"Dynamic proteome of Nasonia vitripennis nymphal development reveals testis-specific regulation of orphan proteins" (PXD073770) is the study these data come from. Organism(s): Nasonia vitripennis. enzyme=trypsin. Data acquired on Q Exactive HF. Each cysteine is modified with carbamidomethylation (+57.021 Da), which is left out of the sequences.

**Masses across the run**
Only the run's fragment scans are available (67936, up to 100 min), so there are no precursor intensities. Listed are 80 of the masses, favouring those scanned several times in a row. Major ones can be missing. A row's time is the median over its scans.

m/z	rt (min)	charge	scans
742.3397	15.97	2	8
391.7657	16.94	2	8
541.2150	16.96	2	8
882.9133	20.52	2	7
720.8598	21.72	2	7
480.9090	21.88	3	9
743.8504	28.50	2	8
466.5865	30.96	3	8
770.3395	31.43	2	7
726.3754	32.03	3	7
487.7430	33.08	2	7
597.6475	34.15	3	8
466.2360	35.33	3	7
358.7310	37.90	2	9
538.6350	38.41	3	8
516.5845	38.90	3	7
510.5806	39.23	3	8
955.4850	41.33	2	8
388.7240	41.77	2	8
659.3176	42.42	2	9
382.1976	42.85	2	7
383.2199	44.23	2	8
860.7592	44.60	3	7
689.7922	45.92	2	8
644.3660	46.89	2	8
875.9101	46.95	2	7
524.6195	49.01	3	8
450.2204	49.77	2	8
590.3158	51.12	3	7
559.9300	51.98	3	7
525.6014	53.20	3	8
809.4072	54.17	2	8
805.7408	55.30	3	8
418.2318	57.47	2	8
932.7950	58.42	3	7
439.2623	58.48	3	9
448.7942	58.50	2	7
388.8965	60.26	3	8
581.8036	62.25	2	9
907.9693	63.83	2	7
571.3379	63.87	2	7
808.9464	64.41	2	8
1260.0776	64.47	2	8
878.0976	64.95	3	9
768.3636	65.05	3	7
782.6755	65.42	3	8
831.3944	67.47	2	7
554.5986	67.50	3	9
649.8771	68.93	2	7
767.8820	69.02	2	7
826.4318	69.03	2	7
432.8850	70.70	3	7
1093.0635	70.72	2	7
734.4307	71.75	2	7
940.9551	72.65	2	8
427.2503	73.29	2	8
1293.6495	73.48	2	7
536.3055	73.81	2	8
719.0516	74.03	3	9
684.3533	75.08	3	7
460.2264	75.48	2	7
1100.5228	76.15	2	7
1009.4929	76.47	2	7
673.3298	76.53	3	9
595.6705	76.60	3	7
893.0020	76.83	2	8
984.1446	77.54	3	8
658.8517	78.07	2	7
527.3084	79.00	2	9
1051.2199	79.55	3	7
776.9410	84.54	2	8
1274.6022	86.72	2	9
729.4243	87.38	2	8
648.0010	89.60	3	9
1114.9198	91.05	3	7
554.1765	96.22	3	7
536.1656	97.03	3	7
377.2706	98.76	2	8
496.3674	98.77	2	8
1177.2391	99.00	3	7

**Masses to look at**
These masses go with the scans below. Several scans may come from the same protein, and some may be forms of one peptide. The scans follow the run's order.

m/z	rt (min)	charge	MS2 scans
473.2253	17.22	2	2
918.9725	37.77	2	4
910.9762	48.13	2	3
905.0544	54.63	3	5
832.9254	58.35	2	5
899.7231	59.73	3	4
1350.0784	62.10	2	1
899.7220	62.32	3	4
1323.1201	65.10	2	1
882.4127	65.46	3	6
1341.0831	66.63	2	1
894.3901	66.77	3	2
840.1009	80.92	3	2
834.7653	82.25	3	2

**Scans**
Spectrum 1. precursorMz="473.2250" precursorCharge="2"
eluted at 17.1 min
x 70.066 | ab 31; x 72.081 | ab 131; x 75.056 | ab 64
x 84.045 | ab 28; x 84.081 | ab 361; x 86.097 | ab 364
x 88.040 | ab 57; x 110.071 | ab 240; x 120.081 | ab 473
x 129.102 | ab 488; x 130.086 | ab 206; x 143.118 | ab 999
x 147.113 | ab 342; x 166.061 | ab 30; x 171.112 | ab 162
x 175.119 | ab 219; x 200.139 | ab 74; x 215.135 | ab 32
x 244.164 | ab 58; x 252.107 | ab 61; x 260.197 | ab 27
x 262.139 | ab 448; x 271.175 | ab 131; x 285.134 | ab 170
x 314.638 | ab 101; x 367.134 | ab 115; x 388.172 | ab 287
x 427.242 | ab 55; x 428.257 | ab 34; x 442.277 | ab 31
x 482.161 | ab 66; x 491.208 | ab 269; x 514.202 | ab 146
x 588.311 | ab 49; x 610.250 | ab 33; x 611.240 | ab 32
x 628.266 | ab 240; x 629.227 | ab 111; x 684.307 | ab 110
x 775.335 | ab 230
Proposed peptides:
1) GIFHNDDK (99%)
Source protein: arginine kinase (A0A7M7QZS6)
Ion assignments: 147.11 [y1]; 262.14 [y2]; 491.21 [y4]; 628.27 [y5]; 314.64 [y5(2+)]; 775.34 [y6]; 388.17 [y6(2+)]; 171.11 [b2]; 684.31 [b6]; 129.10 [y1-H2O]; 130.09 [y1-NH3]; 610.25 [y5-H2O]; 611.24 [y5-NH3]; 143.12 [a2]; 252.11 [int(HN)]; 285.13 [int(FH)]; 367.13 [int(HND)]; 482.16 [int(HNDD)]; 514.20 [int(FHND)]; 84.08 [immonium K-NH3]; 86.10 [immonium L/I]; 88.04 [immonium D]; 110.07 [immonium H]; 120.08 [immonium F]

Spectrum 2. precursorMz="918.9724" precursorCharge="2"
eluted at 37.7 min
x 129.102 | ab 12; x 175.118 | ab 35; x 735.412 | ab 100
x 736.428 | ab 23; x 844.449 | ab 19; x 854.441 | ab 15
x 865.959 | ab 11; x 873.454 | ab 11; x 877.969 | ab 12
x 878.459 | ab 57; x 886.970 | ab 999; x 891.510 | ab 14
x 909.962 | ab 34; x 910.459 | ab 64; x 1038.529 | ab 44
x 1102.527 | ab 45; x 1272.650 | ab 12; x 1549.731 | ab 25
Proposed peptides:
1) RIISM(ox)QQGGDLGQVYR (90%)
Source protein: arginine kinase (A0A7M7QZS6)
Ion assignments: 175.12 [y1]; 735.41 [y6]; 873.45 [b7]; 1102.53 [b10]; 1549.73 [y14-H2O]; 1038.53 [b10-CH4SO]; 886.97 [p-CH4SO(2+)]; 909.96 [p-H2O(2+)]; 910.46 [p-NH3(2+)]

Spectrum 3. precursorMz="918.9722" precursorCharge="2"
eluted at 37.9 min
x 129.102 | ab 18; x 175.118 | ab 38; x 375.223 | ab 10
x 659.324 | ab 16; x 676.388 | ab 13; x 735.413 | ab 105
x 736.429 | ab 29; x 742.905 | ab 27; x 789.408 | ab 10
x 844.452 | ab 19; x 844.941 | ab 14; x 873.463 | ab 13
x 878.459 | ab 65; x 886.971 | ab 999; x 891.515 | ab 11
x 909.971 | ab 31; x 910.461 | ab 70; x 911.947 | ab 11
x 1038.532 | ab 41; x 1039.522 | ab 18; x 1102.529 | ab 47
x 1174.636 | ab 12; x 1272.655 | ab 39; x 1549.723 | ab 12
The same precursor as scan 2 and at about the same time. Shared peaks include that scan's b7, b10, y1 and y6.
Proposed peptides:
1) RIISM(ox)QQGGDLGQVYR (90%)
Source protein: arginine kinase (A0A7M7QZS6)
Ion assignments: 175.12 [y1]; 735.41 [y6]; 873.46 [b7]; 1102.53 [b10]; 1038.53 [b10-CH4SO]; 886.97 [p-CH4SO(2+)]; 909.97 [p-H2O(2+)]; 910.46 [p-NH3(2+)]

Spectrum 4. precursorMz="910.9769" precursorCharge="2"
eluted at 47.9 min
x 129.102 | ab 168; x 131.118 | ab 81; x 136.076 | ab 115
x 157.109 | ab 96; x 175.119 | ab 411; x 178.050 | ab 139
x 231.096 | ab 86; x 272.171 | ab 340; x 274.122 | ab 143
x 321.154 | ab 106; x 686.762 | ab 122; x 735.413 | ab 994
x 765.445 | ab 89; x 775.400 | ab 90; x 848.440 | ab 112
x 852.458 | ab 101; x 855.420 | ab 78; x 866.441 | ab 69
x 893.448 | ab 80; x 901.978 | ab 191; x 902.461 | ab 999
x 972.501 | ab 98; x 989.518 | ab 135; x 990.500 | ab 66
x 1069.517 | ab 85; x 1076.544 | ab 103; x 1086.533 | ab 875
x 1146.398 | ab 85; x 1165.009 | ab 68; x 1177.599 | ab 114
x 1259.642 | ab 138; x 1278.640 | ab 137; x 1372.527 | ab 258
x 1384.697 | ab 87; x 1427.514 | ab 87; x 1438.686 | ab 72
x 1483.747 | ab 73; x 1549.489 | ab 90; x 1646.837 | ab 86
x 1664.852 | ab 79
Against scan 3, the neutral mass is about 15.99 Da lighter. The peaks in common include that scan's y1 and y6. Shifted by that mass: that scan's b10 to 1086.53.
Proposed peptides:
1) RIISMQQGGDLGQVYR (90%)
Source protein: arginine kinase (A0A7M7QZS6)
Ion assignments: 175.12 [y1]; 735.41 [y6]; 1438.69 [y13]; 1664.85 [y15]; 1086.53 [b10]; 1384.70 [b13]; 1483.75 [b14]; 1646.84 [b15]; 157.11 [y1-H2O]; 321.15 [y2-NH3]; 1069.52 [b10-NH3]; 901.98 [p-H2O(2+)]; 902.46 [p-NH3(2+)]; 136.08 [immonium Y]

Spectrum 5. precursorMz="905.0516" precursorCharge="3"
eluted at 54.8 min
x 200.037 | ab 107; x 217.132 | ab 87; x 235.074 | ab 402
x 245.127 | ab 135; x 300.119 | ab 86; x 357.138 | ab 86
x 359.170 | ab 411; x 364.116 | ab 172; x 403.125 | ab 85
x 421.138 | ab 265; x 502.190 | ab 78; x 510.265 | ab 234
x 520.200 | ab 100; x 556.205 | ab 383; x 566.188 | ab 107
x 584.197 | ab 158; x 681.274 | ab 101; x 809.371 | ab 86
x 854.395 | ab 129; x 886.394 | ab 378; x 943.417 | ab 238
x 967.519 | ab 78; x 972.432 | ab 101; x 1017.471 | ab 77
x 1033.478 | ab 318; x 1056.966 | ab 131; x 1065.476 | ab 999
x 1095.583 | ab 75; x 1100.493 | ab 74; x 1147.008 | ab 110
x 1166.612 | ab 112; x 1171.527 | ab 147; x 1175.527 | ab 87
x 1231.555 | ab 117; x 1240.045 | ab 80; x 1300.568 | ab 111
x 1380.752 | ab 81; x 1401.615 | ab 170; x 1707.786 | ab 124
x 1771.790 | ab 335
Proposed peptides:
1) SM(ox)EGYPFNPCLTEAQYKEM(ox)EEK (99%)
Source protein: arginine kinase (A0A7M7QZS6)
Ion assignments: 681.27 [y5]; 809.37 [y6]; 972.43 [y7]; 1100.49 [y8]; 1171.53 [y9]; 1300.57 [y10]; 1401.62 [y11]; 1771.79 [y14]; 886.39 [y14(2+)]; 943.42 [y15(2+)]; 1065.48 [y17(2+)]; 1147.01 [y18(2+)]; 1175.53 [y19(2+)]; 1240.05 [y20(2+)]; 235.07 [b2]; 364.12 [b3]; 421.14 [b4]; 584.20 [b5]; 1707.79 [y14-CH4SO]; 854.40 [y14-CH4SO(2+)]; 1033.48 [y17-CH4SO(2+)]; 1056.97 [y17-NH3(2+)]; 300.12 [b3-CH4SO]; 357.14 [b4-CH4SO]; 403.13 [b4-H2O]; 520.20 [b5-CH4SO]; 566.19 [b5-H2O]; 556.21 [a5]; 217.13 [int(PF-CO)]; 245.13 [int(PF)]; 359.17 [int(PFN)]

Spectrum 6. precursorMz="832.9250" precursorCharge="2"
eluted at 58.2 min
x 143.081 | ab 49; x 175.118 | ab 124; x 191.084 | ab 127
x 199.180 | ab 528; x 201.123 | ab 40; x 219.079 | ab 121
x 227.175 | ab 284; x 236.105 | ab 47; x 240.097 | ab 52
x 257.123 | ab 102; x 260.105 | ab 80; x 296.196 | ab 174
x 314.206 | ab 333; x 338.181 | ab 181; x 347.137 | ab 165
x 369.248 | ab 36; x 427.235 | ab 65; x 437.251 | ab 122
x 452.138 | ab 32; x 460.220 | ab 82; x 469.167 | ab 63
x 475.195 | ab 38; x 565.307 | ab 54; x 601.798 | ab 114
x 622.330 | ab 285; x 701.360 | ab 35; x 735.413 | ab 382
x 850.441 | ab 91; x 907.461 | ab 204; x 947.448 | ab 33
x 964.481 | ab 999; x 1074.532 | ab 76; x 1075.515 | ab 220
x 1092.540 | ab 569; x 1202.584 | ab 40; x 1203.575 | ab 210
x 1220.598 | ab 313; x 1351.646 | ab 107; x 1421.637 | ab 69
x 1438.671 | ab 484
Compared with scan 4, the neutral mass is about 156.10 Da lighter. Shared peaks include scan 4's y1, y6 and y13.
Proposed peptides:
1) IISMQQGGDLGQVYR (99%)
Source protein: arginine kinase (A0A7M7QZS6)
Ion assignments: 175.12 [y1]; 338.18 [y2]; 437.25 [y3]; 565.31 [y4]; 622.33 [y5]; 735.41 [y6]; 850.44 [y7]; 907.46 [y8]; 964.48 [y9]; 1092.54 [y10]; 1220.60 [y11]; 1351.65 [y12]; 1438.67 [y13]; 227.18 [b2]; 314.21 [b3]; 701.36 [b6]; 947.45 [y9-NH3]; 1074.53 [y10-H2O]; 1075.52 [y10-NH3]; 1202.58 [y11-H2O]; 1203.58 [y11-NH3]; 601.80 [y11-H2O(2+)]; 1421.64 [y13-NH3]; 296.20 [b3-H2O]; 427.24 [b4-H2O]; 199.18 [a2]; 191.08 [int(SM-CO)]; 201.12 [int(IS)]; 219.08 [int(SM)]; 257.12 [int(QQ)]; 260.11 [int(MQ)]; 347.14 [int(SMQ)]; 460.22 [int(ISMQ)]; 475.20 [int(SMQQ)]

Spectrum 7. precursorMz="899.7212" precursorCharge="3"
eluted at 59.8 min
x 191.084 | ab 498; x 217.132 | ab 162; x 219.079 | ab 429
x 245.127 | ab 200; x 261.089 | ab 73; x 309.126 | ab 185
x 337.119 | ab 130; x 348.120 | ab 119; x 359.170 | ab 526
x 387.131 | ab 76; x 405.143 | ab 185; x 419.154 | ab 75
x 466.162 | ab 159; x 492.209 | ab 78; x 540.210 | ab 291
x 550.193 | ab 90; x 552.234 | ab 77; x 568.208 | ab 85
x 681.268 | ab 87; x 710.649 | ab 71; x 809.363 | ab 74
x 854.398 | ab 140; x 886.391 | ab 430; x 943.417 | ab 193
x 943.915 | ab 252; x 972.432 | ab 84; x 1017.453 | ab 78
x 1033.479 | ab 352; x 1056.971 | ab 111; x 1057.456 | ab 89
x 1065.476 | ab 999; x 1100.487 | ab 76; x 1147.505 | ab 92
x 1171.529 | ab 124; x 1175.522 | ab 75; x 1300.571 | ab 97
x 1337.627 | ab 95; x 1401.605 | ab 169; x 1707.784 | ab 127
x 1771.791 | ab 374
Against scan 5, the neutral mass is about 15.99 Da lighter. The peaks in common include that scan's y9, y10, y11, y14, y14(2+), y15(2+), y17(2+) and y19(2+). Shifted by that mass: scan 5's b2 to 219.08, b3 to 348.12, b4 to 405.14, b5 to 568.21.
Proposed peptides:
1) SMEGYPFNPCLTEAQYKEM(ox)EEK (99%)
Source protein: arginine kinase (A0A7M7QZS6)
Ion assignments: 552.23 [y4]; 681.27 [y5]; 809.36 [y6]; 972.43 [y7]; 1100.49 [y8]; 1171.53 [y9]; 1300.57 [y10]; 1401.61 [y11]; 1771.79 [y14]; 886.39 [y14(2+)]; 943.42 [y15(2+)]; 1065.48 [y17(2+)]; 1175.52 [y19(2+)]; 219.08 [b2]; 348.12 [b3]; 405.14 [b4]; 568.21 [b5]; 1337.63 [y11-CH4SO]; 1707.78 [y14-CH4SO]; 854.40 [y14-CH4SO(2+)]; 1033.48 [y17-CH4SO(2+)]; 1056.97 [y17-NH3(2+)]; 387.13 [b4-H2O]; 550.19 [b5-H2O]; 191.08 [a2]; 540.21 [a5]; 217.13 [int(PF-CO)]; 245.13 [int(PF)]; 261.09 [int(ME)]; 359.17 [int(PFN)]; 492.21 [int(EAQY)]; 943.92 [y15(2+) iso1]

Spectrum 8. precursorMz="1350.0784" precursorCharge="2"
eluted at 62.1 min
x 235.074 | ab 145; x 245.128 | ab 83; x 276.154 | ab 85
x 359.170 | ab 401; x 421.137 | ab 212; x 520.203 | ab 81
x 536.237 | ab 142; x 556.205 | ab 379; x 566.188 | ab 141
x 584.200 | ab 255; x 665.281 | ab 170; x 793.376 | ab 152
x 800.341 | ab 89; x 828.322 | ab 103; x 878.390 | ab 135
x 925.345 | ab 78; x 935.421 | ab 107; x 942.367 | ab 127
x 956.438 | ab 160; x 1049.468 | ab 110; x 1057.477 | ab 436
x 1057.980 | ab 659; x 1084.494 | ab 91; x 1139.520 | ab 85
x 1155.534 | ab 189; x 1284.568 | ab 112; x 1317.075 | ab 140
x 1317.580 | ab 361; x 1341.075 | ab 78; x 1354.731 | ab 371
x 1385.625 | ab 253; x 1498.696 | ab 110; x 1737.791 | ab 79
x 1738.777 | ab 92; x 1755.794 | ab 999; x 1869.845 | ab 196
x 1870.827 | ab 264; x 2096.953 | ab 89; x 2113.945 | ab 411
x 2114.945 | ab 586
Proposed peptides:
1) SM(ox)EGYPFNPCLTEAQYKEMEEK via the M+2 peak (98%)
Source protein: arginine kinase (A0A7M7QZS6)
Ion assignments: 276.15 [y2]; 536.24 [y4]; 665.28 [y5]; 793.38 [y6]; 956.44 [y7]; 1084.49 [y8]; 1155.53 [y9]; 1284.57 [y10]; 1385.63 [y11]; 1498.70 [y12]; 1755.79 [y14]; 878.39 [y14(2+)]; 1869.85 [y15]; 935.42 [y15(2+)]; 2113.95 [y17]; 1057.48 [y17(2+)]; 235.07 [b2]; 421.14 [b4]; 584.20 [b5]; 828.32 [b7]; 942.37 [b8]; 1737.79 [y14-H2O]; 1738.78 [y14-NH3]; 2096.95 [y17-NH3]; 520.20 [b5-CH4SO]; 566.19 [b5-H2O]; 925.35 [b8-NH3]; 556.21 [a5]; 1317.08 [p-CH4SO(2+)]; 245.13 [int(PF)]; 359.17 [int(PFN)]; 1057.98 [y17(2+) iso1]; 1317.58 [p-CH4SO(2+) iso1]; 2114.95 [y17 iso1]

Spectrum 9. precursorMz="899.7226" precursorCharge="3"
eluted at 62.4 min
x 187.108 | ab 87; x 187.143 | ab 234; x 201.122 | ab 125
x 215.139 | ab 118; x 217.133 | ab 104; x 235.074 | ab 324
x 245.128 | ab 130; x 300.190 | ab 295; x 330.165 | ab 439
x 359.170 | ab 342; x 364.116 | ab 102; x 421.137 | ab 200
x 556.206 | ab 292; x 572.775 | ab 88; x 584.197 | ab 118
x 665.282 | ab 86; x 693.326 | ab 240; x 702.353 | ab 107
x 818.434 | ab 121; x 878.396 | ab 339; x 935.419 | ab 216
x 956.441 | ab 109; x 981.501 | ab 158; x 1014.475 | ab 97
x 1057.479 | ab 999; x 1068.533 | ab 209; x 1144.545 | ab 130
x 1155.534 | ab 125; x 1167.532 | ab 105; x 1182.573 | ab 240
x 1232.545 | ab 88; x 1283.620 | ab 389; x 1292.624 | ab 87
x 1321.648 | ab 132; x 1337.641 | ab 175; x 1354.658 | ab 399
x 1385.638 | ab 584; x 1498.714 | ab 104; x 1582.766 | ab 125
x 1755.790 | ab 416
Compared with scan 5, the neutral mass is about 15.99 Da lighter. Shared peaks include scan 5's b2, b3, b4 and b5. Moved by the same mass: that scan's y5 to 665.28, y7 to 956.44, y9 to 1155.53, y11 to 1385.64, y14 to 1755.79.
Proposed peptides:
1) SM(ox)EGYPFNPCLTEAQYKEMEEK (99%)
Source protein: arginine kinase (A0A7M7QZS6)
Ion assignments: 665.28 [y5]; 956.44 [y7]; 1155.53 [y9]; 1385.64 [y11]; 693.33 [y11(2+)]; 1498.71 [y12]; 1755.79 [y14]; 878.40 [y14(2+)]; 935.42 [y15(2+)]; 1057.48 [y17(2+)]; 1167.53 [y19(2+)]; 235.07 [b2]; 364.12 [b3]; 421.14 [b4]; 584.20 [b5]; 556.21 [a5]; 217.13 [int(PF-CO)]; 245.13 [int(PF)]; 359.17 [int(PFN)]
Likely interfering peptide: TIDIATNSYENTSVLR, 2+, precursor 898.96. Ions: 215.14 [b2]; 330.17 [b3]; 818.43 [y7]; 981.50 [y8]; 1068.53 [y9]; 1182.57 [y10]; 1283.62 [y11]; 1354.66 [y12]; 1582.77 [y14]

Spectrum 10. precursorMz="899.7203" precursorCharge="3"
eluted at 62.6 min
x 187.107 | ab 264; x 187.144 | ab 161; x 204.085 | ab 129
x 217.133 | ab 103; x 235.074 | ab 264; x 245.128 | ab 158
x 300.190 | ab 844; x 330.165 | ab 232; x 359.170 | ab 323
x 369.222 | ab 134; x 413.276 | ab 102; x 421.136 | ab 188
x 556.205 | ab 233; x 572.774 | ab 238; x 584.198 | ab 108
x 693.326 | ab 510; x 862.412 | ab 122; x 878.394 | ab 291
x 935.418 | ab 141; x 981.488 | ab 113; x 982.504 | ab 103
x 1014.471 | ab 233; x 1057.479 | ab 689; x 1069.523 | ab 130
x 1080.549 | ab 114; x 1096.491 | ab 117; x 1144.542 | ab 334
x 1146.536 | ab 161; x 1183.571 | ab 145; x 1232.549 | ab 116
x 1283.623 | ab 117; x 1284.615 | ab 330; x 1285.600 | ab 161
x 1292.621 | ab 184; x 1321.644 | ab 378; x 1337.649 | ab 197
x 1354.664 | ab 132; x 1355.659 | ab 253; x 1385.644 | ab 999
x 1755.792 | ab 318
Same precursor as scan 9 and at about the same time. Recurring here: scan 9's b4, b5, y11, y11(2+), y14, y14(2+), y15(2+) and y17(2+).
Proposed peptides:
1) SM(ox)EGYPFNPCLTEAQYKEMEEK (90%)
Source protein: arginine kinase (A0A7M7QZS6)
Ion assignments: 1385.64 [y11]; 693.33 [y11(2+)]; 1755.79 [y14]; 878.39 [y14(2+)]; 935.42 [y15(2+)]; 1057.48 [y17(2+)]; 235.07 [b2]; 421.14 [b4]; 584.20 [b5]; 556.21 [a5]; 359.17 [int(PFN)]

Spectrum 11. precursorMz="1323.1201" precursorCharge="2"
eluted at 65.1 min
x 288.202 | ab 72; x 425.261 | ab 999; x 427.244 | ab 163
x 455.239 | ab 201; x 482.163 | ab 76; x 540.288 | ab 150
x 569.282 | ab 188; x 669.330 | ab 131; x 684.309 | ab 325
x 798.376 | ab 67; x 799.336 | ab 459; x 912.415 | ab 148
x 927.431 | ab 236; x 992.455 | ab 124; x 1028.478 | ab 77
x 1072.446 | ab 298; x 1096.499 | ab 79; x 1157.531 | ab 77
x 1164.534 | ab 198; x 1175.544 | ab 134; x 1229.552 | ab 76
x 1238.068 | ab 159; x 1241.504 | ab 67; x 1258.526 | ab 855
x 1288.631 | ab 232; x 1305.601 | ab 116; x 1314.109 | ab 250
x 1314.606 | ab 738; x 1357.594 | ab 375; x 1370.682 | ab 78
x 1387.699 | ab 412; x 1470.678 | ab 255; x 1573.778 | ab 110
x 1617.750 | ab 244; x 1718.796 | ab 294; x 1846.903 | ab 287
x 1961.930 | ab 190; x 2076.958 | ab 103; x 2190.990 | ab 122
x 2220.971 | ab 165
Against scan 1, the neutral mass is about 1699.79 Da heavier. Shared peaks include scan 1's b6. Moved by the same mass, divided by the ion's charge: that scan's y1 to 1846.90 (y14 here), y2 to 1961.93 (y15 here), y4 to 2190.99 (y17 here), y5(2+) to 1164.53 (y18(2+) here), y6(2+) to 1238.07 (y19(2+) here).
Proposed peptides:
1) GIFHNDDKTFLVWCNEEDHLR (99%)
Source protein: arginine kinase (A0A7M7QZS6)
Ion assignments: 288.20 [y2]; 425.26 [y3]; 540.29 [y4]; 669.33 [y5]; 798.38 [y6]; 912.42 [y7]; 1072.45 [y8]; 1258.53 [y9]; 1357.59 [y10]; 1470.68 [y11]; 1617.75 [y12]; 1718.80 [y13]; 1846.90 [y14]; 1961.93 [y15]; 2076.96 [y16]; 2190.99 [y17]; 1164.53 [y18(2+)]; 1238.07 [y19(2+)]; 455.24 [b4]; 569.28 [b5]; 684.31 [b6]; 799.34 [b7]; 927.43 [b8]; 1028.48 [b9]; 1175.54 [b10]; 1288.63 [b11]; 1387.70 [b12]; 1573.78 [b13]; 2220.97 [b18]; 1241.50 [y9-NH3]; 1229.55 [y19-NH3(2+)]; 1157.53 [b10-H2O]; 1370.68 [b12-NH3]; 427.24 [a4]; 1314.11 [p-H2O(2+)]; 1314.61 [p-NH3(2+)]; 482.16 [int(HNDD)]

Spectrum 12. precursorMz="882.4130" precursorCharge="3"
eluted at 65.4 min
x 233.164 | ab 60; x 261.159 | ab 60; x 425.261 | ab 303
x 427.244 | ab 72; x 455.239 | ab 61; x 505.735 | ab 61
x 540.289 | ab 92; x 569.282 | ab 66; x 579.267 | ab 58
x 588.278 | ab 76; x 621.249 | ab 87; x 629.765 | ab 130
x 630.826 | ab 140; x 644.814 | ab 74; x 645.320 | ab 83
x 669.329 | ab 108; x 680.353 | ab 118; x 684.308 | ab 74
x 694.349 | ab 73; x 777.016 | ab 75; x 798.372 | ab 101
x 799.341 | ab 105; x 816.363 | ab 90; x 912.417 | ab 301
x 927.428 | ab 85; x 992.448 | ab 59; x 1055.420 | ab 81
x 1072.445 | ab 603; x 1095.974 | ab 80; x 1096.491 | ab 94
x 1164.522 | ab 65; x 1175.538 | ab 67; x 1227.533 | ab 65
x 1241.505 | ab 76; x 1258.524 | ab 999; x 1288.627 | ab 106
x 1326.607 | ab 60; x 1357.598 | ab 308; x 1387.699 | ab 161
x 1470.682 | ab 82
The same neutral mass as scan 11, at another charge and at about the same time. Recurring here: that scan's y5, y6, y7, y8, y9, y10, y11 and y18(2+).
Proposed peptides:
1) GIFHNDDKTFLVWCNEEDHLR (99%)
Source protein: arginine kinase (A0A7M7QZS6)
Ion assignments: 425.26 [y3]; 540.29 [y4]; 669.33 [y5]; 798.37 [y6]; 912.42 [y7]; 1072.45 [y8]; 1258.52 [y9]; 629.77 [y9(2+)]; 1357.60 [y10]; 1470.68 [y11]; 1164.52 [y18(2+)]; 455.24 [b4]; 569.28 [b5]; 684.31 [b6]; 799.34 [b7]; 927.43 [b8]; 1175.54 [b10]; 588.28 [b10(2+)]; 1288.63 [b11]; 644.81 [b11(2+)]; 1387.70 [b12]; 694.35 [b12(2+)]; 1055.42 [y8-NH3]; 1241.51 [y9-NH3]; 621.25 [y9-NH3(2+)]; 505.74 [b9-H2O(2+)]; 579.27 [b10-H2O(2+)]; 1227.53 [b20-NH3(2+)]; 427.24 [a4]; 233.16 [int(IF-CO)]; 261.16 [int(IF)]; 645.32 [b11(2+) iso1]

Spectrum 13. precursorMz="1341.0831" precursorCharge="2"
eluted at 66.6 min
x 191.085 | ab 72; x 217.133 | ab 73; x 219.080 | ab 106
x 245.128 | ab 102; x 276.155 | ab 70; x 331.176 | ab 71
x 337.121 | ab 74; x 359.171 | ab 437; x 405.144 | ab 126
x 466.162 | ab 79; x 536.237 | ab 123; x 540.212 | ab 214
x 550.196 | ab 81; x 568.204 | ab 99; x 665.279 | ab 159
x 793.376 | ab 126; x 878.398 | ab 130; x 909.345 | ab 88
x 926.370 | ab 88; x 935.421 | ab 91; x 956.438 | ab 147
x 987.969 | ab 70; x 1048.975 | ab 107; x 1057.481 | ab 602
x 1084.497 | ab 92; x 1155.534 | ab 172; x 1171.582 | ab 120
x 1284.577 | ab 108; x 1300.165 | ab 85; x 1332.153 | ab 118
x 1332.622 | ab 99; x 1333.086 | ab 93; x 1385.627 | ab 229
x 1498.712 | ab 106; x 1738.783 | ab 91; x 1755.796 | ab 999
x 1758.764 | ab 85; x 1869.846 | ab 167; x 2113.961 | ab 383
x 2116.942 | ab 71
Against scan 10, this peptide measures about 15.99 Da lighter. The peaks in common include that scan's y11, y14, y14(2+), y15(2+) and y17(2+). Shifted by that mass: scan 10's b2 to 219.08, b4 to 405.14, b5 to 568.20.
Proposed peptides:
1) SMEGYPFNPCLTEAQYKEMEEK (99%)
Source protein: arginine kinase (A0A7M7QZS6)
Ion assignments: 276.16 [y2]; 536.24 [y4]; 665.28 [y5]; 793.38 [y6]; 956.44 [y7]; 1084.50 [y8]; 1155.53 [y9]; 1284.58 [y10]; 1385.63 [y11]; 1498.71 [y12]; 1755.80 [y14]; 878.40 [y14(2+)]; 1869.85 [y15]; 935.42 [y15(2+)]; 2113.96 [y17]; 1057.48 [y17(2+)]; 219.08 [b2]; 405.14 [b4]; 568.20 [b5]; 926.37 [b8]; 1048.98 [y17-NH3(2+)]; 550.20 [b5-H2O]; 909.35 [b8-NH3]; 191.09 [a2]; 540.21 [a5]; 217.13 [int(PF-CO)]; 245.13 [int(PF)]; 359.17 [int(PFN)]

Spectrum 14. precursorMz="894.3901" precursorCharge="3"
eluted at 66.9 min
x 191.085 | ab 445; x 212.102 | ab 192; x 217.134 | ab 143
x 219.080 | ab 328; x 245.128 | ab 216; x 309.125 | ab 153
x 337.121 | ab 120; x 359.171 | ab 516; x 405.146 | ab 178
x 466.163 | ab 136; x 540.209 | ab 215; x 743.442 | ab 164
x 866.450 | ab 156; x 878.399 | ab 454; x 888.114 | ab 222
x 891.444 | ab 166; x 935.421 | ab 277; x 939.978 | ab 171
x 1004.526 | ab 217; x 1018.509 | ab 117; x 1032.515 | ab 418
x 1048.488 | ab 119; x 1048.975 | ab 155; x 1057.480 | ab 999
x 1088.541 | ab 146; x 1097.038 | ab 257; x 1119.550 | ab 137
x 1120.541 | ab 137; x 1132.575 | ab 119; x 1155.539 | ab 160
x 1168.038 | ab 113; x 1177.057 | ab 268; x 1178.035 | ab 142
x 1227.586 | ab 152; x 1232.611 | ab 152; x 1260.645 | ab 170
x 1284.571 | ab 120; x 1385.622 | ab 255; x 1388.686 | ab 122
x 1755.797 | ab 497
The same neutral mass as scan 13, in a different charge state and at about the same time. The peaks in common include scan 13's b4, y9, y10, y11, y14, y14(2+), y15(2+) and y17(2+).
Proposed peptides:
1) SMEGYPFNPCLTEAQYKEMEEK (90%)
Source protein: arginine kinase (A0A7M7QZS6)
Ion assignments: 1155.54 [y9]; 1284.57 [y10]; 1385.62 [y11]; 1755.80 [y14]; 878.40 [y14(2+)]; 935.42 [y15(2+)]; 1057.48 [y17(2+)]; 219.08 [b2]; 405.15 [b4]; 1048.98 [y17-NH3(2+)]; 191.09 [a2]; 212.10 [int(NP)]; 217.13 [int(PF-CO)]; 245.13 [int(PF)]; 359.17 [int(PFN)]

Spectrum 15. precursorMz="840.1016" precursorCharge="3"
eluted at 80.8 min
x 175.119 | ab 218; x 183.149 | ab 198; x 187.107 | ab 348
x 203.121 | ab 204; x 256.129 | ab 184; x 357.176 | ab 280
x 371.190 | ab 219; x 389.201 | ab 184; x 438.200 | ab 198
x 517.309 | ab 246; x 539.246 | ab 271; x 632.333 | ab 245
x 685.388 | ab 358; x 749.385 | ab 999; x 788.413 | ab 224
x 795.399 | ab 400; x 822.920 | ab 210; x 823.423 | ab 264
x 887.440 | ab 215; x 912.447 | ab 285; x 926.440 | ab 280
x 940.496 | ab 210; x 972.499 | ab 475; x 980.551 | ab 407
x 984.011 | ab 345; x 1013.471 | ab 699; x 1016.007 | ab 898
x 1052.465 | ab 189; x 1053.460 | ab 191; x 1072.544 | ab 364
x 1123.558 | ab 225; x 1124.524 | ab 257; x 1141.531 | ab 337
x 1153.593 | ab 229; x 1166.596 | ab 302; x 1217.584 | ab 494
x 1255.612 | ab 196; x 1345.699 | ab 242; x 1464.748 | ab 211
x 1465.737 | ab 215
Proposed peptides:
1) VSSTLSGLEGELKGTFYPLTGM(ox)SK (90%)
Source protein: arginine kinase (A0A7M7QZS6)
Ion assignments: 438.20 [y4]; 539.25 [y5]; 749.39 [y7]; 912.45 [y8]; 1217.58 [y11]; 1345.70 [y12]; 822.92 [y15(2+)]; 887.44 [y16(2+)]; 972.50 [y18(2+)]; 1016.01 [y19(2+)]; 1072.54 [y20(2+)]; 1166.60 [y22(2+)]; 187.11 [b2]; 632.33 [b7]; 685.39 [y7-CH4SO]; 1153.59 [y11-CH4SO]; 940.50 [y18-CH4SO(2+)]; 984.01 [y19-CH4SO(2+)]; 256.13 [b3-H2O]; 357.18 [b4-H2O]; 795.40 [b16-NH3(2+)]; 389.20 [int(SSTL)]; 823.42 [y15(2+) iso1]

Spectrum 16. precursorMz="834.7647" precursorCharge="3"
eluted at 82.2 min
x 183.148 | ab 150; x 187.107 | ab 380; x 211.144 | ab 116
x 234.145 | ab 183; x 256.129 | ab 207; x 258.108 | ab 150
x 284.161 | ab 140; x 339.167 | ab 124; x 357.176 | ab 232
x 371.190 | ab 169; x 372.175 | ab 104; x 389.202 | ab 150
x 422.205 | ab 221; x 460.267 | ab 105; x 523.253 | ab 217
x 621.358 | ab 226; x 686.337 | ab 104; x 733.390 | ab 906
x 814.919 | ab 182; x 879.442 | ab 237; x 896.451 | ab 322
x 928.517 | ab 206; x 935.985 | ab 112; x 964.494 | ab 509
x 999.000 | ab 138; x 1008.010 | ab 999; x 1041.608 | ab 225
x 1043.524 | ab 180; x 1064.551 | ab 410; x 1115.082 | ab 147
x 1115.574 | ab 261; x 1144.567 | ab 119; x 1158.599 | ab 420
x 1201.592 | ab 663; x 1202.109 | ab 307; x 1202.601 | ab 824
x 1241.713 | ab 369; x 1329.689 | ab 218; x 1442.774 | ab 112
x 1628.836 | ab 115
Relative to scan 15, this peptide measures about 16.01 Da lighter. Recurring here: that scan's b2. Shifted by that mass, divided by the ion's charge: scan 15's y7 to 733.39, y8 to 896.45, y11 to 1201.59, y12 to 1329.69, y15(2+) to 814.92.
Proposed peptides:
1) VSSTLSGLEGELKGTFYPLTGMSK (99%)
Source protein: arginine kinase (A0A7M7QZS6)
Ion assignments: 234.15 [y2]; 422.21 [y4]; 523.25 [y5]; 733.39 [y7]; 896.45 [y8]; 1043.52 [y9]; 1144.57 [y10]; 1201.59 [y11]; 1329.69 [y12]; 1442.77 [y13]; 1628.84 [y15]; 814.92 [y15(2+)]; 879.44 [y16(2+)]; 935.99 [y17(2+)]; 964.49 [y18(2+)]; 1008.01 [y19(2+)]; 1064.55 [y20(2+)]; 1115.08 [y21(2+)]; 1158.60 [y22(2+)]; 1202.11 [y23(2+)]; 187.11 [b2]; 999.00 [y19-H2O(2+)]; 256.13 [b3-H2O]; 357.18 [b4-H2O]; 183.15 [int(PL-CO)]; 211.14 [int(PL)]; 389.20 [int(SSTL)]; 1115.57 [y21(2+) iso1]; 1202.60 [y23(2+) iso1]

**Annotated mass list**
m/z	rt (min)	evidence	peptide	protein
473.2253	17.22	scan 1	GIFHNDDK	arginine kinase (A0A7M7QZS6)
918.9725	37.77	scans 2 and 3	RIISM(ox)QQGGDLGQVYR	arginine kinase (A0A7M7QZS6)
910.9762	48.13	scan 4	RIISMQQGGDLGQVYR	arginine kinase (A0A7M7QZS6)
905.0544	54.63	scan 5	SM(ox)EGYPFNPCLTEAQYKEM(ox)EEK	arginine kinase (A0A7M7QZS6)
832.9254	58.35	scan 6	IISMQQGGDLGQVYR	arginine kinase (A0A7M7QZS6)
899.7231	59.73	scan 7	SMEGYPFNPCLTEAQYKEM(ox)EEK	arginine kinase (A0A7M7QZS6)
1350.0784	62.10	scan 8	SM(ox)EGYPFNPCLTEAQYKEMEEK via the M+2 peak	arginine kinase (A0A7M7QZS6)
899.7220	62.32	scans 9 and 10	SM(ox)EGYPFNPCLTEAQYKEMEEK	arginine kinase (A0A7M7QZS6)
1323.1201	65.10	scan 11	GIFHNDDKTFLVWCNEEDHLR	arginine kinase (A0A7M7QZS6)
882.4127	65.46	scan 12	GIFHNDDKTFLVWCNEEDHLR	arginine kinase (A0A7M7QZS6)
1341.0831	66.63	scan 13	SMEGYPFNPCLTEAQYKEMEEK	arginine kinase (A0A7M7QZS6)
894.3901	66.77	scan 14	SMEGYPFNPCLTEAQYKEMEEK	arginine kinase (A0A7M7QZS6)
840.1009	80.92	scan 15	VSSTLSGLEGELKGTFYPLTGM(ox)SK	arginine kinase (A0A7M7QZS6)
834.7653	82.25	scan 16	VSSTLSGLEGELKGTFYPLTGMSK	arginine kinase (A0A7M7QZS6)

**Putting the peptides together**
- Scans 1, 2, 3, 4, 5, 6, 7, 8, 9, 10, 11, 12, 13, 14, 15 and 16: 6 peptides of arginine kinase (A0A7M7QZS6). These scans cover residues 176-221 and 255-290 of its 402 residues.